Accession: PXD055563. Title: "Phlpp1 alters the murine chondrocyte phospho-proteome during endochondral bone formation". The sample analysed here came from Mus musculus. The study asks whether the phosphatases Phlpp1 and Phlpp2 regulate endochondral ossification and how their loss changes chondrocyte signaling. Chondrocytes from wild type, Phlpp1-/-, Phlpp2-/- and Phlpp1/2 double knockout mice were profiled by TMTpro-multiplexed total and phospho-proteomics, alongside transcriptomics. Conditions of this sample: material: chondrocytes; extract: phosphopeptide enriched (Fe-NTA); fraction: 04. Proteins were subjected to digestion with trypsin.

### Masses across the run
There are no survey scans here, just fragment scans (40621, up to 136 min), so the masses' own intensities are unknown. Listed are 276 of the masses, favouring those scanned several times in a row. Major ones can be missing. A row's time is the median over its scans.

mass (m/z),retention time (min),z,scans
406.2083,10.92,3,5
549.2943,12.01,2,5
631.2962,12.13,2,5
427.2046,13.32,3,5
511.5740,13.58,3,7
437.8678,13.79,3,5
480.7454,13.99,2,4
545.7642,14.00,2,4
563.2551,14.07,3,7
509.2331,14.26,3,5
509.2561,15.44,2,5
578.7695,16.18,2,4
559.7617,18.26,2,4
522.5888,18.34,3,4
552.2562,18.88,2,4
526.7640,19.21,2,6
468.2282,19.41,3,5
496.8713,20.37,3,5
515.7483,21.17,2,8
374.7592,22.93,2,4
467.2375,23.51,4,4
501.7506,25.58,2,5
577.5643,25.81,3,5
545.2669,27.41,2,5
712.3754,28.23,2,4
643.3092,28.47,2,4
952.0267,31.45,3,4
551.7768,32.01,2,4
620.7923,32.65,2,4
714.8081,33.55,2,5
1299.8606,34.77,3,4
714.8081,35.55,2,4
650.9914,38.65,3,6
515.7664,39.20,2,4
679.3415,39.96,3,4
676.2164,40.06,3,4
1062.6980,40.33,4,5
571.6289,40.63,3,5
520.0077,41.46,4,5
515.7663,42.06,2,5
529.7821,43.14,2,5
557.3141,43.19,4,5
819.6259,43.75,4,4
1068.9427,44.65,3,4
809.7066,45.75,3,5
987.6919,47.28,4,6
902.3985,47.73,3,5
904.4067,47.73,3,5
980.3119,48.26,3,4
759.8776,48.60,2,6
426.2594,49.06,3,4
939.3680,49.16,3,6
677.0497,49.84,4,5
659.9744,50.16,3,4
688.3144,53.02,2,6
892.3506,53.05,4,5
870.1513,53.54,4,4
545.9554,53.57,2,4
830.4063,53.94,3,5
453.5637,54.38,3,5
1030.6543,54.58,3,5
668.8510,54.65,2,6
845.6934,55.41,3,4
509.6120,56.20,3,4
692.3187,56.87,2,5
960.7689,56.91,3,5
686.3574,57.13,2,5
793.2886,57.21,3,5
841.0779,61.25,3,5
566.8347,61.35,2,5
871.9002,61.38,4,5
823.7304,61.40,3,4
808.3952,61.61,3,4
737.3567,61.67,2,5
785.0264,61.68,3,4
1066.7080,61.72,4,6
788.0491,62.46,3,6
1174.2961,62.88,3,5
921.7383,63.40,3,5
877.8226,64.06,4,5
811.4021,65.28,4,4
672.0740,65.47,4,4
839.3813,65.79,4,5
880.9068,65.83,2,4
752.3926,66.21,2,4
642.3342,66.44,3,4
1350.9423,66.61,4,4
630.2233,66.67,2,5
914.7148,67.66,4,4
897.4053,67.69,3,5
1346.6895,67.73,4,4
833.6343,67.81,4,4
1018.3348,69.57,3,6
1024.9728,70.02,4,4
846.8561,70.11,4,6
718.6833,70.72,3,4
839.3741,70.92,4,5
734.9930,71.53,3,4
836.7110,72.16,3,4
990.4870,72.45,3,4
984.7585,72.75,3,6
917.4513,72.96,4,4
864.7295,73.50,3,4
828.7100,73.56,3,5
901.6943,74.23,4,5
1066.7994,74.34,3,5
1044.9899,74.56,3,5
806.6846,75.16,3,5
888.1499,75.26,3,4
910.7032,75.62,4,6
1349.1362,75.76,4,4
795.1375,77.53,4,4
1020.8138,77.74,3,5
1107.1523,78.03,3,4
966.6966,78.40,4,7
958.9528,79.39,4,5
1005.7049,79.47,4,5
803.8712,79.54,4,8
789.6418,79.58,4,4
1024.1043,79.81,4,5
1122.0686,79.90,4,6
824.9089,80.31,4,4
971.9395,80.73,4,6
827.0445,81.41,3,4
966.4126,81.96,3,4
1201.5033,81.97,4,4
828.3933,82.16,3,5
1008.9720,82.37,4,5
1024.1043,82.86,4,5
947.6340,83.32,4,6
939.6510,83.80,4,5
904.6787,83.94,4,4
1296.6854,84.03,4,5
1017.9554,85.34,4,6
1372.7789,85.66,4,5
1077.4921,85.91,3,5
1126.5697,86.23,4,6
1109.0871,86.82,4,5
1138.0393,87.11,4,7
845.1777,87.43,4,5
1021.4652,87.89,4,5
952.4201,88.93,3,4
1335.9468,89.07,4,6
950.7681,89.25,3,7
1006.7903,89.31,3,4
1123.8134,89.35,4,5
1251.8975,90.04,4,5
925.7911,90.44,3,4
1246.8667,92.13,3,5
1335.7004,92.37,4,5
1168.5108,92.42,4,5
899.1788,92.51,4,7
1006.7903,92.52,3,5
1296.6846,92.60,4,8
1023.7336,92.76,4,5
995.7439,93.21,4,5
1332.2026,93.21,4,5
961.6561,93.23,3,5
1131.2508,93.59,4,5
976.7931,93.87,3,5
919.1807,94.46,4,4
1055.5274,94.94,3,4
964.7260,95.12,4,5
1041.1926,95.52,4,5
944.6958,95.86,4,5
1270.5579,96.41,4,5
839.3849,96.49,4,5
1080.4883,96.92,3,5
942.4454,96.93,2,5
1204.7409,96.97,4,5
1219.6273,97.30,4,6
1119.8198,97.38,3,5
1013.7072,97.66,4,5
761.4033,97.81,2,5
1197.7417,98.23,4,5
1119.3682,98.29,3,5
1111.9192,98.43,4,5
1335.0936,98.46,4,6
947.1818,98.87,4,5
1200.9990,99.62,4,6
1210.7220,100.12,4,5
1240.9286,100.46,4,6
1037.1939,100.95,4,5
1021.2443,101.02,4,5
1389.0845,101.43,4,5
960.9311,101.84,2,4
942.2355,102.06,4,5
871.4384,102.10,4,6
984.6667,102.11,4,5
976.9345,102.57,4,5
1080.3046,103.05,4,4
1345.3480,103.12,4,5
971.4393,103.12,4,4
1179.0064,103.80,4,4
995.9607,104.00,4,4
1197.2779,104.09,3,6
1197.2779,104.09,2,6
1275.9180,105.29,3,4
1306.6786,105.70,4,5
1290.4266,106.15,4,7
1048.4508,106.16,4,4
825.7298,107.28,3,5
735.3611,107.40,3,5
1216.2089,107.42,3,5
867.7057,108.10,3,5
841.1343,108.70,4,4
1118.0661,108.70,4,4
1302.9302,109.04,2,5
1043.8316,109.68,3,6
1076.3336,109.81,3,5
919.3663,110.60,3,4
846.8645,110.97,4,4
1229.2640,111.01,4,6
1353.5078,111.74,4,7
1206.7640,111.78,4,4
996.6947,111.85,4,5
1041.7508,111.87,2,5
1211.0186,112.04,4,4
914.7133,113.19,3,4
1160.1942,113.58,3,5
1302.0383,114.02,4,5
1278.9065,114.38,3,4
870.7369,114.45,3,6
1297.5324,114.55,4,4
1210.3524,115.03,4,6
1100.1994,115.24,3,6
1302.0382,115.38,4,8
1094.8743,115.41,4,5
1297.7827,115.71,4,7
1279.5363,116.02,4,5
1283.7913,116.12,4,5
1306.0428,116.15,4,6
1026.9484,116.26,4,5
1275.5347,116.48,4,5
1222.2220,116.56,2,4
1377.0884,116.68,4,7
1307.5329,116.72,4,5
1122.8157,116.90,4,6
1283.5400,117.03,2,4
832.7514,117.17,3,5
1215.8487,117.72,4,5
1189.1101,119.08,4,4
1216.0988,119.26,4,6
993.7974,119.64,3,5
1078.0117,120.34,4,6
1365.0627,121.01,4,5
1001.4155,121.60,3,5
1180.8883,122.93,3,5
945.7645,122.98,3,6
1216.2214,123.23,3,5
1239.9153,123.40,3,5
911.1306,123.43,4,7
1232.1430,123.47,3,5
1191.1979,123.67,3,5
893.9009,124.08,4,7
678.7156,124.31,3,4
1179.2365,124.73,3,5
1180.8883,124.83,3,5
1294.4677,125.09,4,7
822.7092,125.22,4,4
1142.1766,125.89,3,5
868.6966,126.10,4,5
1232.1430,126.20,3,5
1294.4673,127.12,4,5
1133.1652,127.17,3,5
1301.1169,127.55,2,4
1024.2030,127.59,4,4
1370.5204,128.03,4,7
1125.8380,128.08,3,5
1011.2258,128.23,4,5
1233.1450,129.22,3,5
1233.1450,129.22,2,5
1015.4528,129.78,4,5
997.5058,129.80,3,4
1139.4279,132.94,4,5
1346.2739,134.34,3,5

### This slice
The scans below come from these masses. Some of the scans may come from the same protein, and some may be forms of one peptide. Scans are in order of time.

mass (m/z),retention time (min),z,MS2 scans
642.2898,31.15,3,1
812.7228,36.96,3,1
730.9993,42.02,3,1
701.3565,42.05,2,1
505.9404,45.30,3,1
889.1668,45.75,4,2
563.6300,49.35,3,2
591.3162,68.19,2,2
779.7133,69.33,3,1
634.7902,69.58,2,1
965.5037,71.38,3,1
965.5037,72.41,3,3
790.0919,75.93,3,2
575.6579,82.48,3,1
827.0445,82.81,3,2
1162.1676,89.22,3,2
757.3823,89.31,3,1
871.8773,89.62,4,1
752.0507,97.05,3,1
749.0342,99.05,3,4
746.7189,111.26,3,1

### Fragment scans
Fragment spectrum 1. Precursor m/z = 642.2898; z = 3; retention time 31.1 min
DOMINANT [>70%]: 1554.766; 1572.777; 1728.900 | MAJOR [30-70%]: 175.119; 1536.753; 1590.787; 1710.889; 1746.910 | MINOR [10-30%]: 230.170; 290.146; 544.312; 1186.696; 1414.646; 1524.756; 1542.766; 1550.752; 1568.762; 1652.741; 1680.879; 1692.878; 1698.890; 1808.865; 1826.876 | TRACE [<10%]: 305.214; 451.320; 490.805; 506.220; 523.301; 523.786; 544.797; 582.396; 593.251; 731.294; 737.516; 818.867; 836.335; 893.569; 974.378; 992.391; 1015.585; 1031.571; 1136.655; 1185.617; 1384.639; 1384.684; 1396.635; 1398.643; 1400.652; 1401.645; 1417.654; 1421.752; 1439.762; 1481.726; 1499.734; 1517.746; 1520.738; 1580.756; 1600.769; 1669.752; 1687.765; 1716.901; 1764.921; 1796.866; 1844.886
Hits:
1. [TMTpro]-K[TMTpro]SS[Phospho]SSS[Phospho]SSEDR | speculative
2. [TMTpro]-K[TMTpro]SS[Phospho]SS[Phospho]SSSEDR | speculative
3. [TMTpro]-K[TMTpro]S[Phospho]SSSS[Phospho]SSEDR | speculative
4. [TMTpro]-K[TMTpro]S[Phospho]SSS[Phospho]SSSEDR | speculative
Fragments explained for the leading candidate: y1 175.119, y2 290.146, y5 593.251, b3-H3PO4 893.569, b1 737.516, whole tag 305.214, y8-H3PO4 836.335, y4 506.220, b4-H3PO4^2 490.805

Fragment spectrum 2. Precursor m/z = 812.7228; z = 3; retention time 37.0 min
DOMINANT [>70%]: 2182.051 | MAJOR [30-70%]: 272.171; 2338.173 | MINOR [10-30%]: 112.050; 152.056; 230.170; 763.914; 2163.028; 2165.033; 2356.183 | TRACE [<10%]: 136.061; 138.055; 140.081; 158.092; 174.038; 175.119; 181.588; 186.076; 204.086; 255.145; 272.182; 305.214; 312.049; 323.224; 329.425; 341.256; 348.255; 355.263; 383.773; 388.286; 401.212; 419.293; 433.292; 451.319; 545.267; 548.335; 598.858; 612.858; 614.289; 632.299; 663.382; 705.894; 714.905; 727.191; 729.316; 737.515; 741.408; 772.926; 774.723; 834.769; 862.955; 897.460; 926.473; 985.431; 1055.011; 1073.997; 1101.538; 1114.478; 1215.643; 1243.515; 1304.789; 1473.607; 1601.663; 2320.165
Hits:
1. [TMTpro]-K[TMTpro]GATEEEQQDS[Phospho]GSEPR | firm
Peaks accounted for: y2 272.171, y6-H3PO4 614.289, y1 175.119, y5 545.267, y15-H3PO4 1601.663, b5^2 548.335, y2-NH3 255.145, y7-H3PO4 729.316, b6^2 612.858, b10^2 862.955, b8^2 741.408, y11-H3PO4 1243.515, y13-H3PO4 1473.607, y9-H3PO4 985.431, y10-H3PO4 1114.478, b3^2 433.292, whole tag 305.214, y3 401.212, b11-H3PO4^2 897.460, b14-H2O^2 1073.997, b1 737.515, y1-NH3 158.092

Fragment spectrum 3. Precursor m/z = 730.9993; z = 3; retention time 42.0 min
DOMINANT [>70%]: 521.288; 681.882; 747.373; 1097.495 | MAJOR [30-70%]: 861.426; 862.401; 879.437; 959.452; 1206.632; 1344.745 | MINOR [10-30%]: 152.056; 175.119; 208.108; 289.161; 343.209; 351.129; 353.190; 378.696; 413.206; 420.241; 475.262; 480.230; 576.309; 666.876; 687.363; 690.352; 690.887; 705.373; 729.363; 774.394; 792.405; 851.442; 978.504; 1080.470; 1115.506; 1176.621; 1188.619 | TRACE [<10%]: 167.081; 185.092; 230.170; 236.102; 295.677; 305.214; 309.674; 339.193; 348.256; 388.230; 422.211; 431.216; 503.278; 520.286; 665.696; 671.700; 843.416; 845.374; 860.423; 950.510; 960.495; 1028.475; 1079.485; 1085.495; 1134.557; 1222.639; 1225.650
Hits:
1. [TMTpro]-DTPSSSVSS[Phospho]PN[Deamidated]GNTSVNR | good
Peaks accounted for: b2 521.288, y7 747.373, b6-H2O 861.426, y9 959.452, b6 879.437, y8 862.401, y11-H3PO4 1115.506, b1 420.241, b4 705.373, b5 792.405, y1 175.119, b5-H2O 774.394, y5 576.309, y9^2 480.230, y4 475.262, b7 978.504, y2 289.161, a6 851.442, y6 690.352, b4-H2O 687.363, y7-H2O 729.363, whole tag 305.214, y10-H3PO4 1028.475, b2-H2O 503.278, b9-H3PO4 1134.557, internal PS-H2O 167.081, b7-H2O 960.495, y3 388.230, a7 950.510, internal PS 185.092, y8-NH3 845.374

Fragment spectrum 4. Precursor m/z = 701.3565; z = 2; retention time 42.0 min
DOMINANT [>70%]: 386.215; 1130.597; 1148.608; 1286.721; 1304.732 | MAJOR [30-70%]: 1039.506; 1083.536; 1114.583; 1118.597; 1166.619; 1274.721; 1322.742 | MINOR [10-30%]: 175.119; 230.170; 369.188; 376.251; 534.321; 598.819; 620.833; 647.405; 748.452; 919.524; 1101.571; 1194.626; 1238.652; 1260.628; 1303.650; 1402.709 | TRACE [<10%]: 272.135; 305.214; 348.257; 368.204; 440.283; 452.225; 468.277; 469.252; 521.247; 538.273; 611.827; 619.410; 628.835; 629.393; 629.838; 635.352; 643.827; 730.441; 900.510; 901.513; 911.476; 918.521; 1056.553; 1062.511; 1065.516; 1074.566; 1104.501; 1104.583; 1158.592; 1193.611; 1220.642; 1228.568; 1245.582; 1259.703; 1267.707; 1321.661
Hits:
1. [TMTpro]-AGTITST[Phospho]PNR | good
Peaks accounted for: y3 386.215, y1 175.119, b5 748.452, b4 647.405, b1 376.251, b3 534.321, y3-NH3 369.188, whole tag 305.214, b7-H3PO4 918.521, a1 348.257, y4-H3PO4 469.252, y3-H2O 368.204, b5-H2O 730.441, y2-NH3 272.135, a4 619.410, b4-H2O 629.393

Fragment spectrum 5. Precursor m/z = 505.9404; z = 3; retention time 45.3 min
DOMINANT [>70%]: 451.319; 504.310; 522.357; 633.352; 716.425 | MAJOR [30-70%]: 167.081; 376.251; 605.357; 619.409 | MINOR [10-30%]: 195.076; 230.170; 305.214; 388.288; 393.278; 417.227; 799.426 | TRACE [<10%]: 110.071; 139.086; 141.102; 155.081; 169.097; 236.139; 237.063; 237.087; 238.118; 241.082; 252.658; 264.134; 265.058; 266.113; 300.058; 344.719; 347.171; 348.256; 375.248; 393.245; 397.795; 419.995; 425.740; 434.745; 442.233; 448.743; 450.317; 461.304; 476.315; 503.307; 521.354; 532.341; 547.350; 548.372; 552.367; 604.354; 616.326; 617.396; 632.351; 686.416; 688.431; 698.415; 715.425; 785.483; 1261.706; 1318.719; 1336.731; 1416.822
Hits:
1. [TMTpro]-AQEPS[Phospho]PAK[TMTpro] | firm
Peaks accounted for: b3 633.352, y2 522.357, y1 451.319, b2 504.310, b1 376.251, y3 619.409, a3 605.357, whole tag 305.214, b5-H3PO4 799.426, a2 476.315, internal PS[Phospho] 265.058, a1 348.256, y4-H3PO4^2 344.719, y5-H3PO4 785.483, y5-H3PO4^2 393.245, y4-H3PO4 688.431, b3-NH3 616.326, internal PA-CO 141.102, y5^2 442.233, internal PA 169.097, internal PS[Phospho]-CO 237.063

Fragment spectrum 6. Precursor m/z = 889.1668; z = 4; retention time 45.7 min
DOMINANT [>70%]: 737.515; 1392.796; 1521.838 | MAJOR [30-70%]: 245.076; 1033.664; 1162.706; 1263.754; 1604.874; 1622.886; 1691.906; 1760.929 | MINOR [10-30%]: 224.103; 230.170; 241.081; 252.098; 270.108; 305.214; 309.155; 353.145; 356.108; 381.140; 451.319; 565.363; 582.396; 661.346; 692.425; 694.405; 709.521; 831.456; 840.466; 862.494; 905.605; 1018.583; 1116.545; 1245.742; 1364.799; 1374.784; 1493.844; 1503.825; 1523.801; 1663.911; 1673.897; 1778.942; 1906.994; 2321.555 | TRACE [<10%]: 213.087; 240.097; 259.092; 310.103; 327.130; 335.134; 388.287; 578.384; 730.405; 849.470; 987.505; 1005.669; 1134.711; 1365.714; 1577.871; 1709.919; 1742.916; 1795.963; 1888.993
Hits:
1. [TMTpro]-M[Oxidation]QVDQEEPHTEEQQQQPQT[Phospho]PAENK[TMTpro] | tentative
2. [TMTpro]-M[Oxidation]QVDQEEPHT[Phospho]EEQQQQPQTPAENK[TMTpro] | speculative
Fragments explained for the leading candidate: y5 862.494, whole tag 305.214, y1 451.319, y3 694.405, b7-CH4SO 1116.545, y2 565.363, b6-CH4SO 987.505, b4-CH4SO 730.405

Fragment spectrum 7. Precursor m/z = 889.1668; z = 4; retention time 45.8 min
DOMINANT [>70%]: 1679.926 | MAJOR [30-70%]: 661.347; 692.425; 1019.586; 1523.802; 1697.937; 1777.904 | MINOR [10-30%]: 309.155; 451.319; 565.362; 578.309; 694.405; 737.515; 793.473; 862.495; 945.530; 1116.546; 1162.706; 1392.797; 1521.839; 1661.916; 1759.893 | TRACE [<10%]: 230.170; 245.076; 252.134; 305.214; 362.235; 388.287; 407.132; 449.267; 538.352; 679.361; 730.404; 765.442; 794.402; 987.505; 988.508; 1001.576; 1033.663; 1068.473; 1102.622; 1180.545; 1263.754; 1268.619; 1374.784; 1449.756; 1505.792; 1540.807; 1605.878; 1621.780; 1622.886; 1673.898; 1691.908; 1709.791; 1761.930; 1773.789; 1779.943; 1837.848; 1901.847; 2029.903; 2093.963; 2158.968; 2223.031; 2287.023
Hits:
1. [TMTpro]-M[Oxidation]QVDQEEPHTEEQQQQPQT[Phospho]PAENK[TMTpro] | good
Peaks accounted for: y5 862.495, y6-H3PO4 945.530, y1 451.319, y2 565.362, y3 694.405, b7-CH4SO 1116.546, b7 1180.545, whole tag 305.214, b13 1901.847, b13-CH4SO 1837.848, y8 1268.619, b12 1773.789, y4 765.442, b4-CH4SO 730.404, b15-CH4SO 2093.963, b6-CH4SO 987.505, b12-CH4SO 1709.791, b14 2029.903, b4 794.402

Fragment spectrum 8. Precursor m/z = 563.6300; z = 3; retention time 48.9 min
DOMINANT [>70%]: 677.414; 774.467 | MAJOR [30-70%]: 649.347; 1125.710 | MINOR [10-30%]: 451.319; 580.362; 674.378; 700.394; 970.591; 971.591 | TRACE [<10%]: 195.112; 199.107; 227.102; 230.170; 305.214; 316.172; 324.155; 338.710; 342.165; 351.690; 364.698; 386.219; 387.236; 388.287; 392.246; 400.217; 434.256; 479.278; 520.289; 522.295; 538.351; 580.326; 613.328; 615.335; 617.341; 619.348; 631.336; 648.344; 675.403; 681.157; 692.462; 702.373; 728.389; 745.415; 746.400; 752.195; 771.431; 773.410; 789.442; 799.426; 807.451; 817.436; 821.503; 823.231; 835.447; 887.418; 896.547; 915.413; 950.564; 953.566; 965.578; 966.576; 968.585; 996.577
Hits:
1. [TMTpro]-SSTS[Phospho]PAPPEK[TMTpro] | firm
Peaks accounted for: y4 774.467, y3 677.414, b4-H3PO4 649.347, y1 451.319, y2 580.362, b6-H3PO4 817.436, b1 392.246, b2 479.278, b6 915.413, whole tag 305.214, a6 887.418, internal PE-CO 199.107, internal PE 227.102, b3 580.326, b5-H3PO4 746.400, internal PP 195.112, internal PPE 324.155

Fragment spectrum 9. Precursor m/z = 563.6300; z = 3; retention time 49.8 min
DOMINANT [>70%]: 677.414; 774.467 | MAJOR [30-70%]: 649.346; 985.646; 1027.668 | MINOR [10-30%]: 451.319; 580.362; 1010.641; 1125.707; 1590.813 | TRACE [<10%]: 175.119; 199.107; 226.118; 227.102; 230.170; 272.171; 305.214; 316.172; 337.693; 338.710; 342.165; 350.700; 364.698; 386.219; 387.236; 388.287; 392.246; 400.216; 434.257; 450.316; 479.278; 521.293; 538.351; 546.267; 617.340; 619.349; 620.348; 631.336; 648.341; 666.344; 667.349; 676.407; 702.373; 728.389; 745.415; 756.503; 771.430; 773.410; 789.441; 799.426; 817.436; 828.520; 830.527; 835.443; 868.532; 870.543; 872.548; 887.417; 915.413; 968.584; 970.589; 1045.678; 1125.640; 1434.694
The same precursor as scan 8. Recurring here: scan 8's b1, b2, b6, y1, y2, y3 and y4.
Hits:
1. [TMTpro]-SSTS[Phospho]PAPPEK[TMTpro] | fair
2. [TMTpro]-SST[Phospho]SPAPPEK[TMTpro] | speculative
Fragments explained for the leading candidate: y4 774.467, y3 677.414, b4-H3PO4 649.346, y1 451.319, y2 580.362, b6-H3PO4 817.436, b1 392.246, whole tag 305.214, b2 479.278, b6 915.413, a6 887.417, internal PE-CO 199.107, internal PE 227.102

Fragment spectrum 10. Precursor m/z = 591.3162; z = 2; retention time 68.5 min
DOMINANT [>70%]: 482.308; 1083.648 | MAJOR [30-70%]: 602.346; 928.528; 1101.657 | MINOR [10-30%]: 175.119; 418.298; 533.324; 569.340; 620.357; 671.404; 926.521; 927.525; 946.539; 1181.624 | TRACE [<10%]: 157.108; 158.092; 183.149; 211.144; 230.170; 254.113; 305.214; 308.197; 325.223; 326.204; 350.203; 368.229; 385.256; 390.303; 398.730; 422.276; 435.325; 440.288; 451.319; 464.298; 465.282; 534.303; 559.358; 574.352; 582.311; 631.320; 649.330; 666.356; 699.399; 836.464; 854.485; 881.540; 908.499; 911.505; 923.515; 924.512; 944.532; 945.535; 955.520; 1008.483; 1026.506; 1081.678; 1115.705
Hits:
1. [TMTpro]-IDS[Phospho]PPIR | firm
Peaks accounted for: y4 482.308, b3-H3PO4 602.346, b2 533.324, y1 175.119, precursor 1181.624, b1 418.298, y4-NH3 465.282, b4-H3PO4 699.399, y4-H2O 464.298, y3-NH3 368.229, a1 390.303, whole tag 305.214, y6-H3PO4 666.356, y3 385.256, precursor-H2O^2 582.311, y1-NH3 158.092, y1-H2O 157.108, internal PPI 308.197

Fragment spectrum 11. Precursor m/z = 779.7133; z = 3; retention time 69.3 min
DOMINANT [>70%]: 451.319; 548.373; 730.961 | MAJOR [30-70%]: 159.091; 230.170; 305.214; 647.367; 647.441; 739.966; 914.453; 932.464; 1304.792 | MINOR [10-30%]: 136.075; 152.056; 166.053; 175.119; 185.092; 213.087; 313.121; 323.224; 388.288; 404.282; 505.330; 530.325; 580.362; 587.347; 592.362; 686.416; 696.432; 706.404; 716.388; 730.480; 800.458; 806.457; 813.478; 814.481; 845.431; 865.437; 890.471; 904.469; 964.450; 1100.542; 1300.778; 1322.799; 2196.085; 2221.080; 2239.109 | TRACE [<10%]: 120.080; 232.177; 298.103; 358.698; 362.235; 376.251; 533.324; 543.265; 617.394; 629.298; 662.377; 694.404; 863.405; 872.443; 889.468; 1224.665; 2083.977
Hits:
1. [TMTpro]-GPAGEESWTTTGGSS[Phospho]PK[TMTpro] | fair
2. [TMTpro]-GPAGEESWTTTGGS[Phospho]SPK[TMTpro] | speculative
3. [TMTpro]-GPAGEESWT[Phospho]TTGGSSPK[TMTpro] | speculative
Fragments explained for the leading candidate: y2 548.373, y1 451.319, b7 932.464, Imm-W 159.091, whole tag 305.214, b7-H2O 914.453, b5 716.388, b6 845.431, b3 530.325, b4 587.347, a7 904.469, y3-H3PO4 617.394, b1 362.235

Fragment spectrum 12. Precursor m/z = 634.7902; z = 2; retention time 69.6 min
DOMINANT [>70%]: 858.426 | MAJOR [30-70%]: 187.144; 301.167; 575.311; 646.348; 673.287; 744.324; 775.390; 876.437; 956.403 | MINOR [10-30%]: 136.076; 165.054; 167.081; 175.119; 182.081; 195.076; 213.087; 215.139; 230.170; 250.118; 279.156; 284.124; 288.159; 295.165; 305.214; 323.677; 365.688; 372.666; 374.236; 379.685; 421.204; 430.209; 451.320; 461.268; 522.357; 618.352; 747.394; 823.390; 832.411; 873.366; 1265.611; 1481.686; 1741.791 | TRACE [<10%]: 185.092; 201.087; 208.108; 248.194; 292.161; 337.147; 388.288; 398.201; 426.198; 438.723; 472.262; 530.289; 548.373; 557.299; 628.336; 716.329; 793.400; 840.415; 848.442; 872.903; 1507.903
Hits:
1. [TMTpro]-S[Phospho]SNAETLY | fair
2. [TMTpro]-SS[Phospho]NAETLY | speculative
Fragments explained for the leading candidate: b3-H3PO4 575.311, b6-H2O 956.403, b4-H3PO4 646.348, b3 673.287, b5-H3PO4 775.390, b4 744.324, b6-H3PO4 876.437, b5 873.366, y1 182.081, whole tag 305.214, y2 295.165, Imm-Y 136.076, b2-H3PO4 461.268, a4 716.329

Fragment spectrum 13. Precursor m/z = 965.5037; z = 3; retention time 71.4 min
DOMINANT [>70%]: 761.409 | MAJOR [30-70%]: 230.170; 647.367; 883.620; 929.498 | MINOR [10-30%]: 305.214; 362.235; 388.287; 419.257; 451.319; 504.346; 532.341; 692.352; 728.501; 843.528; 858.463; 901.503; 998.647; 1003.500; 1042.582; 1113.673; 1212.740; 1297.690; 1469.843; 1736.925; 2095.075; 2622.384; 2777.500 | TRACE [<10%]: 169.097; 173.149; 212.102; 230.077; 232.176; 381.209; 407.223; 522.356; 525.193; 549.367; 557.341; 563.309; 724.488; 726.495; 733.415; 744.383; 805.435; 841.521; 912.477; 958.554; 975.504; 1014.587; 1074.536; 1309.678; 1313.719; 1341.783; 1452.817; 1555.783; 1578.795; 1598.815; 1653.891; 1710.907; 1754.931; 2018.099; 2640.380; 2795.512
Hits:
1. [TMTpro]-GGIDNPAITS[Phospho]DQEVDDK[TMTpro]K[TMTpro] | tentative
2. [TMTpro]-GGIDNPAIT[Phospho]SDQEVDDK[TMTpro]K[TMTpro] | speculative
Fragments explained for the leading candidate: b5 761.409, b4 647.367, b7 929.498, y2 883.620, b8 1042.582, y1 451.319, y3 998.647, whole tag 305.214, b3 532.341, b6 858.463, b2 419.257, a3 504.346, y4 1113.673, y5 1212.740, b1 362.235, a7 901.503, y7 1469.843, a8 1014.587, y7-NH3 1452.817, y9-H3PO4 1653.891, y10-H3PO4 1754.931, a5 733.415, internal PA 169.097, internal NP 212.102, b7-NH3 912.477, y6 1341.783, internal DN 230.077, b5-NH3 744.383, y4^2 557.341

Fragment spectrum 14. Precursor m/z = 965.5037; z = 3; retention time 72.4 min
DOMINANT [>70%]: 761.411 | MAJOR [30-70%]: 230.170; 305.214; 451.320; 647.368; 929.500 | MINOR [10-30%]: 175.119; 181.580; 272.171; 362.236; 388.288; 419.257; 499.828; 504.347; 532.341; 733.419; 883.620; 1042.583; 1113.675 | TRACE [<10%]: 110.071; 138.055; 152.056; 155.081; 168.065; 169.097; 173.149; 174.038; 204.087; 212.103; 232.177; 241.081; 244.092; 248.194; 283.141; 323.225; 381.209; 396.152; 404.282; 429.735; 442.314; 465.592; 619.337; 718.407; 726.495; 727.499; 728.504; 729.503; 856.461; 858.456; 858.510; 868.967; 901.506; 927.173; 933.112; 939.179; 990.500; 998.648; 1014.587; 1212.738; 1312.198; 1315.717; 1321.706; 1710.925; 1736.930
Hits:
1. [TMTpro]-GGIDNPAITS[Phospho]DQEVDDK[TMTpro]K[TMTpro] | fair
2. [TMTpro]-GGIDNPAIT[Phospho]SDQEVDDK[TMTpro]K[TMTpro] | speculative
Fragments explained for the leading candidate: b5 761.411, b4 647.368, y1 451.320, b7 929.500, whole tag 305.214, b8 1042.583, b2 419.257, b3 532.341, a5 733.419, a3 504.347, y4 1113.675, y3^2 499.828, b1 362.236, y2 883.620, y3 998.648, y2^2 442.314, a8 1014.587, internal PA 169.097, b6 858.456, a7 901.506, y5 1212.738, internal NPA 283.141, internal NP 212.103, internal DQ 244.092

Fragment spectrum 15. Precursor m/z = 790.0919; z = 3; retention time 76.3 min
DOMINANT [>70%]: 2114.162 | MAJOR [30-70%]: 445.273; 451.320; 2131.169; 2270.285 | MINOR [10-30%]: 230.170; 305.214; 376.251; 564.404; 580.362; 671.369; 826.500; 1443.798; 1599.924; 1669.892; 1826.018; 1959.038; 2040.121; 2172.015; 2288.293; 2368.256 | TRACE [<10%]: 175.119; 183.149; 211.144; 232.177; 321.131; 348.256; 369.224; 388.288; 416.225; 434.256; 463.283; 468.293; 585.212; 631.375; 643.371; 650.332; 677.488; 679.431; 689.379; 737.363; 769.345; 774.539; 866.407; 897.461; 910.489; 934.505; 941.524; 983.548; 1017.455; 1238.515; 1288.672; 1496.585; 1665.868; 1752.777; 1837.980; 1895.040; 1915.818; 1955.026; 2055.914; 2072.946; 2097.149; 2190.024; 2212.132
Hits:
1. [TMTpro]-AS[Phospho]PEPEK[TMTpro]DFVEK[TMTpro] | firm
Peaks accounted for: b2-H3PO4 445.273, y1 451.320, y8 1599.924, b1 376.251, whole tag 305.214, y4 826.500, precursor 2368.256, y10 1826.018, b4-H3PO4 671.369, y2 580.362, y5 941.524, y3 679.431, y11-H3PO4 1895.040, a1 348.256, b11-H3PO4^2 910.489, b6-H3PO4 897.461, b4 769.345

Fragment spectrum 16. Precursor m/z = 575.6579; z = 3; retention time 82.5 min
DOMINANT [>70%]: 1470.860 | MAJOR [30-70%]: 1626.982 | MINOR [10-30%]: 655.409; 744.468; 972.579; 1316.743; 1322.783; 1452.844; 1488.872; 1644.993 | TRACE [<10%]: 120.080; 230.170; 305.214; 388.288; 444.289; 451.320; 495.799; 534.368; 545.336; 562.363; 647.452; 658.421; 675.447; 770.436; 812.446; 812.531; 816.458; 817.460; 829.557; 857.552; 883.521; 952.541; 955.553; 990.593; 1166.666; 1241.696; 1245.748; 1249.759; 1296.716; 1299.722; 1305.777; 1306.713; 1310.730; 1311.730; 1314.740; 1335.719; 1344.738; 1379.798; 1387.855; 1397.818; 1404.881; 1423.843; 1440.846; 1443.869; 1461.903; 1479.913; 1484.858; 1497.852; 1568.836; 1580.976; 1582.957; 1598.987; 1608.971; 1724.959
Hits:
1. [TMTpro]-RTLS[Phospho]IDK[TMTpro]GF | firm
Peaks accounted for: b6-H3PO4 972.579, b4-H3PO4 744.468, y3 655.409, y4 770.436, b7-H2O 1484.858, b3 675.447, a3 647.452, whole tag 305.214, precursor 1724.959, b5-H3PO4 857.552, b2-NH3 545.336, a2 534.368, y8-H3PO4 1166.666, b2 562.363, y5 883.521, y6-H3PO4 952.541, b8-H3PO4 1461.903, b3-NH3 658.421, b7-H3PO4 1404.881, Imm-F 120.080

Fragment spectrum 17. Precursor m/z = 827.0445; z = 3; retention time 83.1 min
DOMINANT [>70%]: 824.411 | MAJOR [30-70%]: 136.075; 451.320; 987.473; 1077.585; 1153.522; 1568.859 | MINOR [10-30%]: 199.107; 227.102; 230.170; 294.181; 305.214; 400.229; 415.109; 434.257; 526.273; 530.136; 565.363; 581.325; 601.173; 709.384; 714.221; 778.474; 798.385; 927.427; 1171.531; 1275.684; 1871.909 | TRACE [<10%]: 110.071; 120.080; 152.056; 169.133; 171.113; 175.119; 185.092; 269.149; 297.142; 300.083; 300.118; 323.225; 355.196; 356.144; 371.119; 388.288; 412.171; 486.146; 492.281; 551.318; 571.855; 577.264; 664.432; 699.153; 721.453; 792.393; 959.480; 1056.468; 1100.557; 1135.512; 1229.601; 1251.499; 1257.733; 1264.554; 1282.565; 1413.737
Hits:
1. [Acetyl]-AADS[Phospho]DDDVPPVPTPSDGGVNK[TMTpro] | good
Peaks accounted for: y1 451.320, y8 1077.585, y13 1568.859, y2 565.363, internal VPP 294.181, y5 778.474, y10 1275.684, whole tag 305.214, b7-H3PO4 714.221, internal PPVPT 492.281, b3 300.118, b2 185.092, y3 664.432, y4 721.453

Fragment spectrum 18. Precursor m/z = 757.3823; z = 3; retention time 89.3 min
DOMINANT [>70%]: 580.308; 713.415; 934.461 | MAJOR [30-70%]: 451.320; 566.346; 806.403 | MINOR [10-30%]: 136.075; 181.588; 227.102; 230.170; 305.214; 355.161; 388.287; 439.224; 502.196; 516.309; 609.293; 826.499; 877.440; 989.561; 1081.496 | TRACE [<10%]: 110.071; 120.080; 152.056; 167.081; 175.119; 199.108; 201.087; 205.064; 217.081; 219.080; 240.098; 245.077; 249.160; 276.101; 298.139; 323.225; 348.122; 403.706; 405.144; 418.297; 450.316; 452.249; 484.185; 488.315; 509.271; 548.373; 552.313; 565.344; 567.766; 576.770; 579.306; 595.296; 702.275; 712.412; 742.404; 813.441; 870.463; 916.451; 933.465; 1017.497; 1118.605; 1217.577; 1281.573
Hits:
1. [TMTpro]-M[Oxidation]GAPEAGM[Oxidation]AEYLFDK[TMTpro] | firm
Peaks accounted for: b3 580.308, b7 934.461, y3 713.415, y1 451.320, y2 566.346, b5 806.403, b8 1081.496, y4 826.499, b6 877.440, whole tag 305.214, Imm-Y 136.075, internal GAPE 355.161, y5 989.561, b3-CH4SO 516.309, internal PEAGM[Oxidation] 502.196, internal PE 227.102, Imm-F 120.080, internal APE 298.139, internal AGM[Oxidation] 276.101, a3 552.313, b7-H2O 916.451, b2 509.271, b5-CH4SO 742.404, b7-CH4SO 870.463, b10 1281.573, b1 452.249, internal M[Oxidation]A 219.080, internal EA 201.087, internal GM[Oxidation] 205.064, b8-CH4SO 1017.497, y6 1118.605, internal PE-CO 199.108, b10-CH4SO 1217.577, internal M[Oxidation]AE 348.122, b6-CH4SO 813.441, internal EAGM[Oxidation] 405.144

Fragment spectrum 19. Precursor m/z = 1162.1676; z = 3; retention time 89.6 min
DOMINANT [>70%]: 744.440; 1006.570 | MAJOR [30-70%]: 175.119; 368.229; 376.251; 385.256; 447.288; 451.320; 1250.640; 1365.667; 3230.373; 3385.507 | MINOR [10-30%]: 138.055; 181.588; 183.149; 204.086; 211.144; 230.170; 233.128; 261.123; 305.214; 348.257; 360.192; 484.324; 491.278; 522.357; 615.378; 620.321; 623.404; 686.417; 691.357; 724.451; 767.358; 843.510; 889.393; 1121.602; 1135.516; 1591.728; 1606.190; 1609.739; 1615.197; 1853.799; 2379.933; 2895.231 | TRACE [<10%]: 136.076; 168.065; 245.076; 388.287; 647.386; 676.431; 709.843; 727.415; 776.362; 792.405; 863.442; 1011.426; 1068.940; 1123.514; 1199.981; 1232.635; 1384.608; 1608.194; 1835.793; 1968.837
Hits:
1. [TMTpro]-ADEATAGGS[Phospho]RSEDEDEDDEDYVPYVPLR | tentative
2. [TMTpro]-ADEATAGGSRS[Phospho]EDEDEDDEDYVPYVPLR | speculative
Fragments explained for the leading candidate: y6 744.440, y8 1006.570, y1 175.119, y3 385.256, y3-NH3 368.229, y11 1365.667, y10 1250.640, b1 376.251, whole tag 305.214, b2 491.278, y7 843.510, b3 620.321, a1 348.257, y4 484.324, y15 1853.799, internal PY 261.123, internal PY-CO 233.128, b4 691.357, internal YVP 360.192, y13 1609.739, internal PL 211.144, b13-H3PO4^2 767.358, internal PL-CO 183.149, b15-H3PO4^2 889.393, y9 1121.602, y13-H2O 1591.728, b17-H3PO4^2 1011.426, b6 863.442, b12-H3PO4^2 709.843, b18-H3PO4^2 1068.940, y5 647.386, b5 792.405, y15-H2O 1835.793, Imm-Y 136.076, y10-H2O 1232.635, internal DE 245.076, y16 1968.837, y6-NH3 727.415

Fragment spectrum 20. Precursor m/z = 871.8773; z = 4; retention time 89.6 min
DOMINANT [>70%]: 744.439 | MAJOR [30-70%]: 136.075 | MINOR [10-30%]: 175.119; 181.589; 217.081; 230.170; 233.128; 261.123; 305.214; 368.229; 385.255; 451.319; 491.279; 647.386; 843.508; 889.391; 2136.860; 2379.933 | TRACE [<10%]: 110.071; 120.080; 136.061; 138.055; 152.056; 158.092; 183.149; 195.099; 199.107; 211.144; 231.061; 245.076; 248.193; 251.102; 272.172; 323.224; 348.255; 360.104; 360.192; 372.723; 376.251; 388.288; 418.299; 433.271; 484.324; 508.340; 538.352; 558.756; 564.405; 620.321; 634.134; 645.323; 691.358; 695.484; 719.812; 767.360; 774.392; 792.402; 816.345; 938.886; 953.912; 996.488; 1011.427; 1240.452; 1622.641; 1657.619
Hits:
1. [TMTpro]-ADEATAGGSRS[Phospho]EDEDEDDEDYVPYVPLR | tentative
2. [TMTpro]-ADEATAGGS[Phospho]RSEDEDEDDEDYVPYVPLR | tentative
3. [TMTpro]-ADEAT[Phospho]AGGSRSEDEDEDDEDYVPYVPLR | speculative
Fragments explained for the leading candidate: y6 744.439, Imm-Y 136.075, y1 175.119, y3 385.255, internal PY 261.123, y3-NH3 368.229, internal PY-CO 233.128, y5 647.386, b15-H3PO4^2 889.391, y7 843.508, b2 491.279, internal DE-CO 217.081, whole tag 305.214, b18-H3PO4 2136.860, internal DE 245.076, b3 620.321, b4 691.358, y4 484.324, internal PL 211.144, internal DED 360.104, internal PL-CO 183.149, b13^2 816.345, b1 376.251, b17-H3PO4^2 1011.427, y6^2 372.723, internal DD 231.061, b5-H2O 774.392, internal YVP 360.192, b13-H3PO4^2 767.360, b11-H3PO4^2 645.323, b16-H3PO4^2 953.912, a1 348.255, b5 792.402, y1-NH3 158.092

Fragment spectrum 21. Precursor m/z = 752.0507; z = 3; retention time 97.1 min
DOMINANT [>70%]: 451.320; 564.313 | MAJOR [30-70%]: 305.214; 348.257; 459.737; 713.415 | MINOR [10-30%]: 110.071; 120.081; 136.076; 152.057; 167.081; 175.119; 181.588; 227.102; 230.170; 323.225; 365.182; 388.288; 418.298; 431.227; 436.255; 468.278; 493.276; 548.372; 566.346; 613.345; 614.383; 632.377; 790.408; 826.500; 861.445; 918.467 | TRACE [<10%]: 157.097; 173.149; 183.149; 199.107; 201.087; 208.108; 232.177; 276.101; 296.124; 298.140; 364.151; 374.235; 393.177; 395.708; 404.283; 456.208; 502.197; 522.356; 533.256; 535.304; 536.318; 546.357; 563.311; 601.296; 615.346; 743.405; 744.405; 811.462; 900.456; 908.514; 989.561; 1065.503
Relative to scan 18, the neutral mass is about 15.99 Da lighter. Recurring here: scan 18's y1, y2, y3, y4 and y5. Moved by the same mass: scan 18's b1 to 436.255, b2 to 493.276, b3 to 564.313, b5 to 790.408, b6 to 861.445.
Hits:
1. [TMTpro]-MGAPEAGM[Oxidation]AEYLFDK[TMTpro] | firm
Peaks accounted for: y1 451.320, b3 564.313, whole tag 305.214, y3 713.415, b7 918.467, b5 790.408, y2 566.346, Imm-Y 136.076, Imm-F 120.081, b6 861.445, internal PE 227.102, y4 826.500, b2 493.276, b1 436.255, internal PEAGM[Oxidation] 502.197, internal EA 201.087, a3 536.318, b7-H2O 900.456, b8 1065.503, internal AGM[Oxidation] 276.101, internal PE-CO 199.107, y5 989.561, internal AEY 364.151, internal APE 298.140

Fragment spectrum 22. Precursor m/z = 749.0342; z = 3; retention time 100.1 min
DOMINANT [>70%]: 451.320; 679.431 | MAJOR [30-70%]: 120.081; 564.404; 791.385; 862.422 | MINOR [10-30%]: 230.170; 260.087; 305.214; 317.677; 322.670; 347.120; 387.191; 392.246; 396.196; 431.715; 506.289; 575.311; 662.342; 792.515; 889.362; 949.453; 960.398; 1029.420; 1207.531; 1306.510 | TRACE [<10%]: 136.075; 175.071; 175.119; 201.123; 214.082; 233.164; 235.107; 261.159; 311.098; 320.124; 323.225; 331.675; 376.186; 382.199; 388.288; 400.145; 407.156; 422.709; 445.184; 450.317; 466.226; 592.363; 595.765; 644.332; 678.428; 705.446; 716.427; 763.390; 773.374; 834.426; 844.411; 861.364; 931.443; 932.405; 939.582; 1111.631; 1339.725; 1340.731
Hits:
1. [TMTpro]-SNS[Phospho]SEASSGDFLDLK[TMTpro] | good
2. [TMTpro]-SNSS[Phospho]EASSGDFLDLK[TMTpro] | speculative
Fragments explained for the leading candidate: y1 451.320, y3 679.431, y2 564.404, Imm-F 120.081, b5-H3PO4 791.385, b6-H3PO4 862.422, b5 889.362, y4 792.515, b6 960.398, b7-H3PO4 949.453, b4-H3PO4 662.342, b10 1306.510, internal SGD 260.087, b3-H3PO4 575.311, whole tag 305.214, internal SSGD 347.120, b2 506.289, b7-H2O 1029.420, b1 392.246, internal FL-CO 233.164, a5 861.364, internal DFL 376.186, internal SS 175.071, y5 939.582, internal SGDF 407.156, internal FL 261.159, internal GDF 320.124, y7 1111.631, a6 932.405

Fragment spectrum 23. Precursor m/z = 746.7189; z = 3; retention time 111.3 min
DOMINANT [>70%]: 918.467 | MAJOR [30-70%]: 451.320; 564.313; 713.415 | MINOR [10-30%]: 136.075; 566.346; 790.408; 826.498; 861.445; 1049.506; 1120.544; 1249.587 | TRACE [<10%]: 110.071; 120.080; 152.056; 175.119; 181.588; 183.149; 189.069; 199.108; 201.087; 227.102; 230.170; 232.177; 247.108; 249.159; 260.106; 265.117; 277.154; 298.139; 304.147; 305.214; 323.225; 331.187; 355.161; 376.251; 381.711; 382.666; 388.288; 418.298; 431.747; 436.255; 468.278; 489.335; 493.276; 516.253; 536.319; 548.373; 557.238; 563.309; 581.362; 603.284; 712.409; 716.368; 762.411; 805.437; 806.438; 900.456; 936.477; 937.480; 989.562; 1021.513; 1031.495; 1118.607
Compared with scan 21, this peptide measures about 16.00 Da lighter. Recurring here: that scan's b5, b6, b7, y1, y2, y3, y4 and y5. Moved by the same mass: that scan's b8 to 1049.506.
Hits:
1. [TMTpro]-MGAPEAGMAEYLFDK[TMTpro] | firm
Peaks accounted for: b7 918.467, b3 564.313, y3 713.415, y1 451.320, b6 861.445, b5 790.408, y2 566.346, b8 1049.506, Imm-Y 136.075, y4 826.498, b10 1249.587, b9 1120.544, Imm-F 120.080, internal EA 201.087, whole tag 305.214, internal PE 227.102, y5 989.562, internal GAPE 355.161, a8 1021.513, b1 436.255, b2 493.276, internal YL-CO 249.159, a3 536.319, y6 1118.607, internal PEAGMA 557.238, internal PE-CO 199.108, internal APE 298.139, internal GM 189.069, b7-H2O 900.456, a5 762.411, internal YL 277.154, internal AGM 260.106, b8-H2O 1031.495

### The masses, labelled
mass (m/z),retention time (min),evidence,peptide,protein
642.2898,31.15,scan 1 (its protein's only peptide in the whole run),[TMTpro]-K[TMTpro]SS[Phospho]SSS[Phospho]SSEDR (site uncertain),Braf (or a close relative) (rests on one peptide)
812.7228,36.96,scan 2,[TMTpro]-K[TMTpro]GATEEEQQDS[Phospho]GSEPR,Ddx41
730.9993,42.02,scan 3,[TMTpro]-DTPSSSVSS[Phospho]PN[Deamidated]GNTSVNR,Usp42
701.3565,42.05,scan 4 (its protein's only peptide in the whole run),[TMTpro]-AGTITST[Phospho]PNR,Ppm1h (rests on one peptide)
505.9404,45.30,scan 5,[TMTpro]-AQEPS[Phospho]PAK[TMTpro],Usp42
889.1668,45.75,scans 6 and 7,[TMTpro]-M[Oxidation]QVDQEEPHTEEQQQQPQT[Phospho]PAENK[TMTpro],Hspa4
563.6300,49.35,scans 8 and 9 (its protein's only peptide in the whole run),[TMTpro]-SSTS[Phospho]PAPPEK[TMTpro],Sp7 (rests on one peptide)
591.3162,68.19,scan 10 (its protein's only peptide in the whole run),[TMTpro]-IDS[Phospho]PPIR,Srgap1 (rests on one peptide)
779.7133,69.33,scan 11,[TMTpro]-GPAGEESWTTTGGSS[Phospho]PK[TMTpro] (site uncertain),Usp42
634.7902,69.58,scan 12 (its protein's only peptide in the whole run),[TMTpro]-S[Phospho]SNAETLY (site uncertain),Psme3 (rests on one peptide)
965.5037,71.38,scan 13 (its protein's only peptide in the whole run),[TMTpro]-GGIDNPAITS[Phospho]DQEVDDK[TMTpro]K[TMTpro] (site uncertain),Arhgap5 (rests on one peptide)
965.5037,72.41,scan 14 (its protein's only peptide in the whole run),[TMTpro]-GGIDNPAITS[Phospho]DQEVDDK[TMTpro]K[TMTpro] (site uncertain),Arhgap5 (rests on one peptide)
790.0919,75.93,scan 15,[TMTpro]-AS[Phospho]PEPEK[TMTpro]DFVEK[TMTpro],Zmynd8
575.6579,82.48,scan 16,[TMTpro]-RTLS[Phospho]IDK[TMTpro]GF,Pfkl
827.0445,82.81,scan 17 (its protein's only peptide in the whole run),[Acetyl]-AADS[Phospho]DDDVPPVPTPSDGGVNK[TMTpro],Toe1 (rests on one peptide)
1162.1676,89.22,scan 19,[TMTpro]-ADEATAGGS[Phospho]RSEDEDEDDEDYVPYVPLR (site uncertain),Ddx41
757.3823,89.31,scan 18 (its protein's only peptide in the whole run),[TMTpro]-M[Oxidation]GAPEAGM[Oxidation]AEYLFDK[TMTpro],Fth1 (rests on one peptide)
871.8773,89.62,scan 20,[TMTpro]-ADEATAGGSRS[Phospho]EDEDEDDEDYVPYVPLR (site uncertain),Ddx41
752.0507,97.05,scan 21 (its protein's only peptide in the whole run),[TMTpro]-MGAPEAGM[Oxidation]AEYLFDK[TMTpro],Fth1 (rests on one peptide)
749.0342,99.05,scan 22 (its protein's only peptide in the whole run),[TMTpro]-SNS[Phospho]SEASSGDFLDLK[TMTpro] (site uncertain),Jpt1 (rests on one peptide)
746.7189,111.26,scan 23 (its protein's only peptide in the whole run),[TMTpro]-MGAPEAGMAEYLFDK[TMTpro],Fth1 (rests on one peptide)

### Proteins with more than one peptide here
- Scans 2, 19 and 20: 2 peptides of Probable ATP-dependent RNA helicase DDX41 (Ddx41, Q91VN6). These scans cover residues 13-40 and 56-71 of its 622 residues.
- Scans 3, 5 and 11: 3 peptides of Ubiquitin carboxyl-terminal hydrolase 42 (Usp42, B2RQC2). These scans cover residues 474-491, 723-739 and 932-939 of its 1324 residues.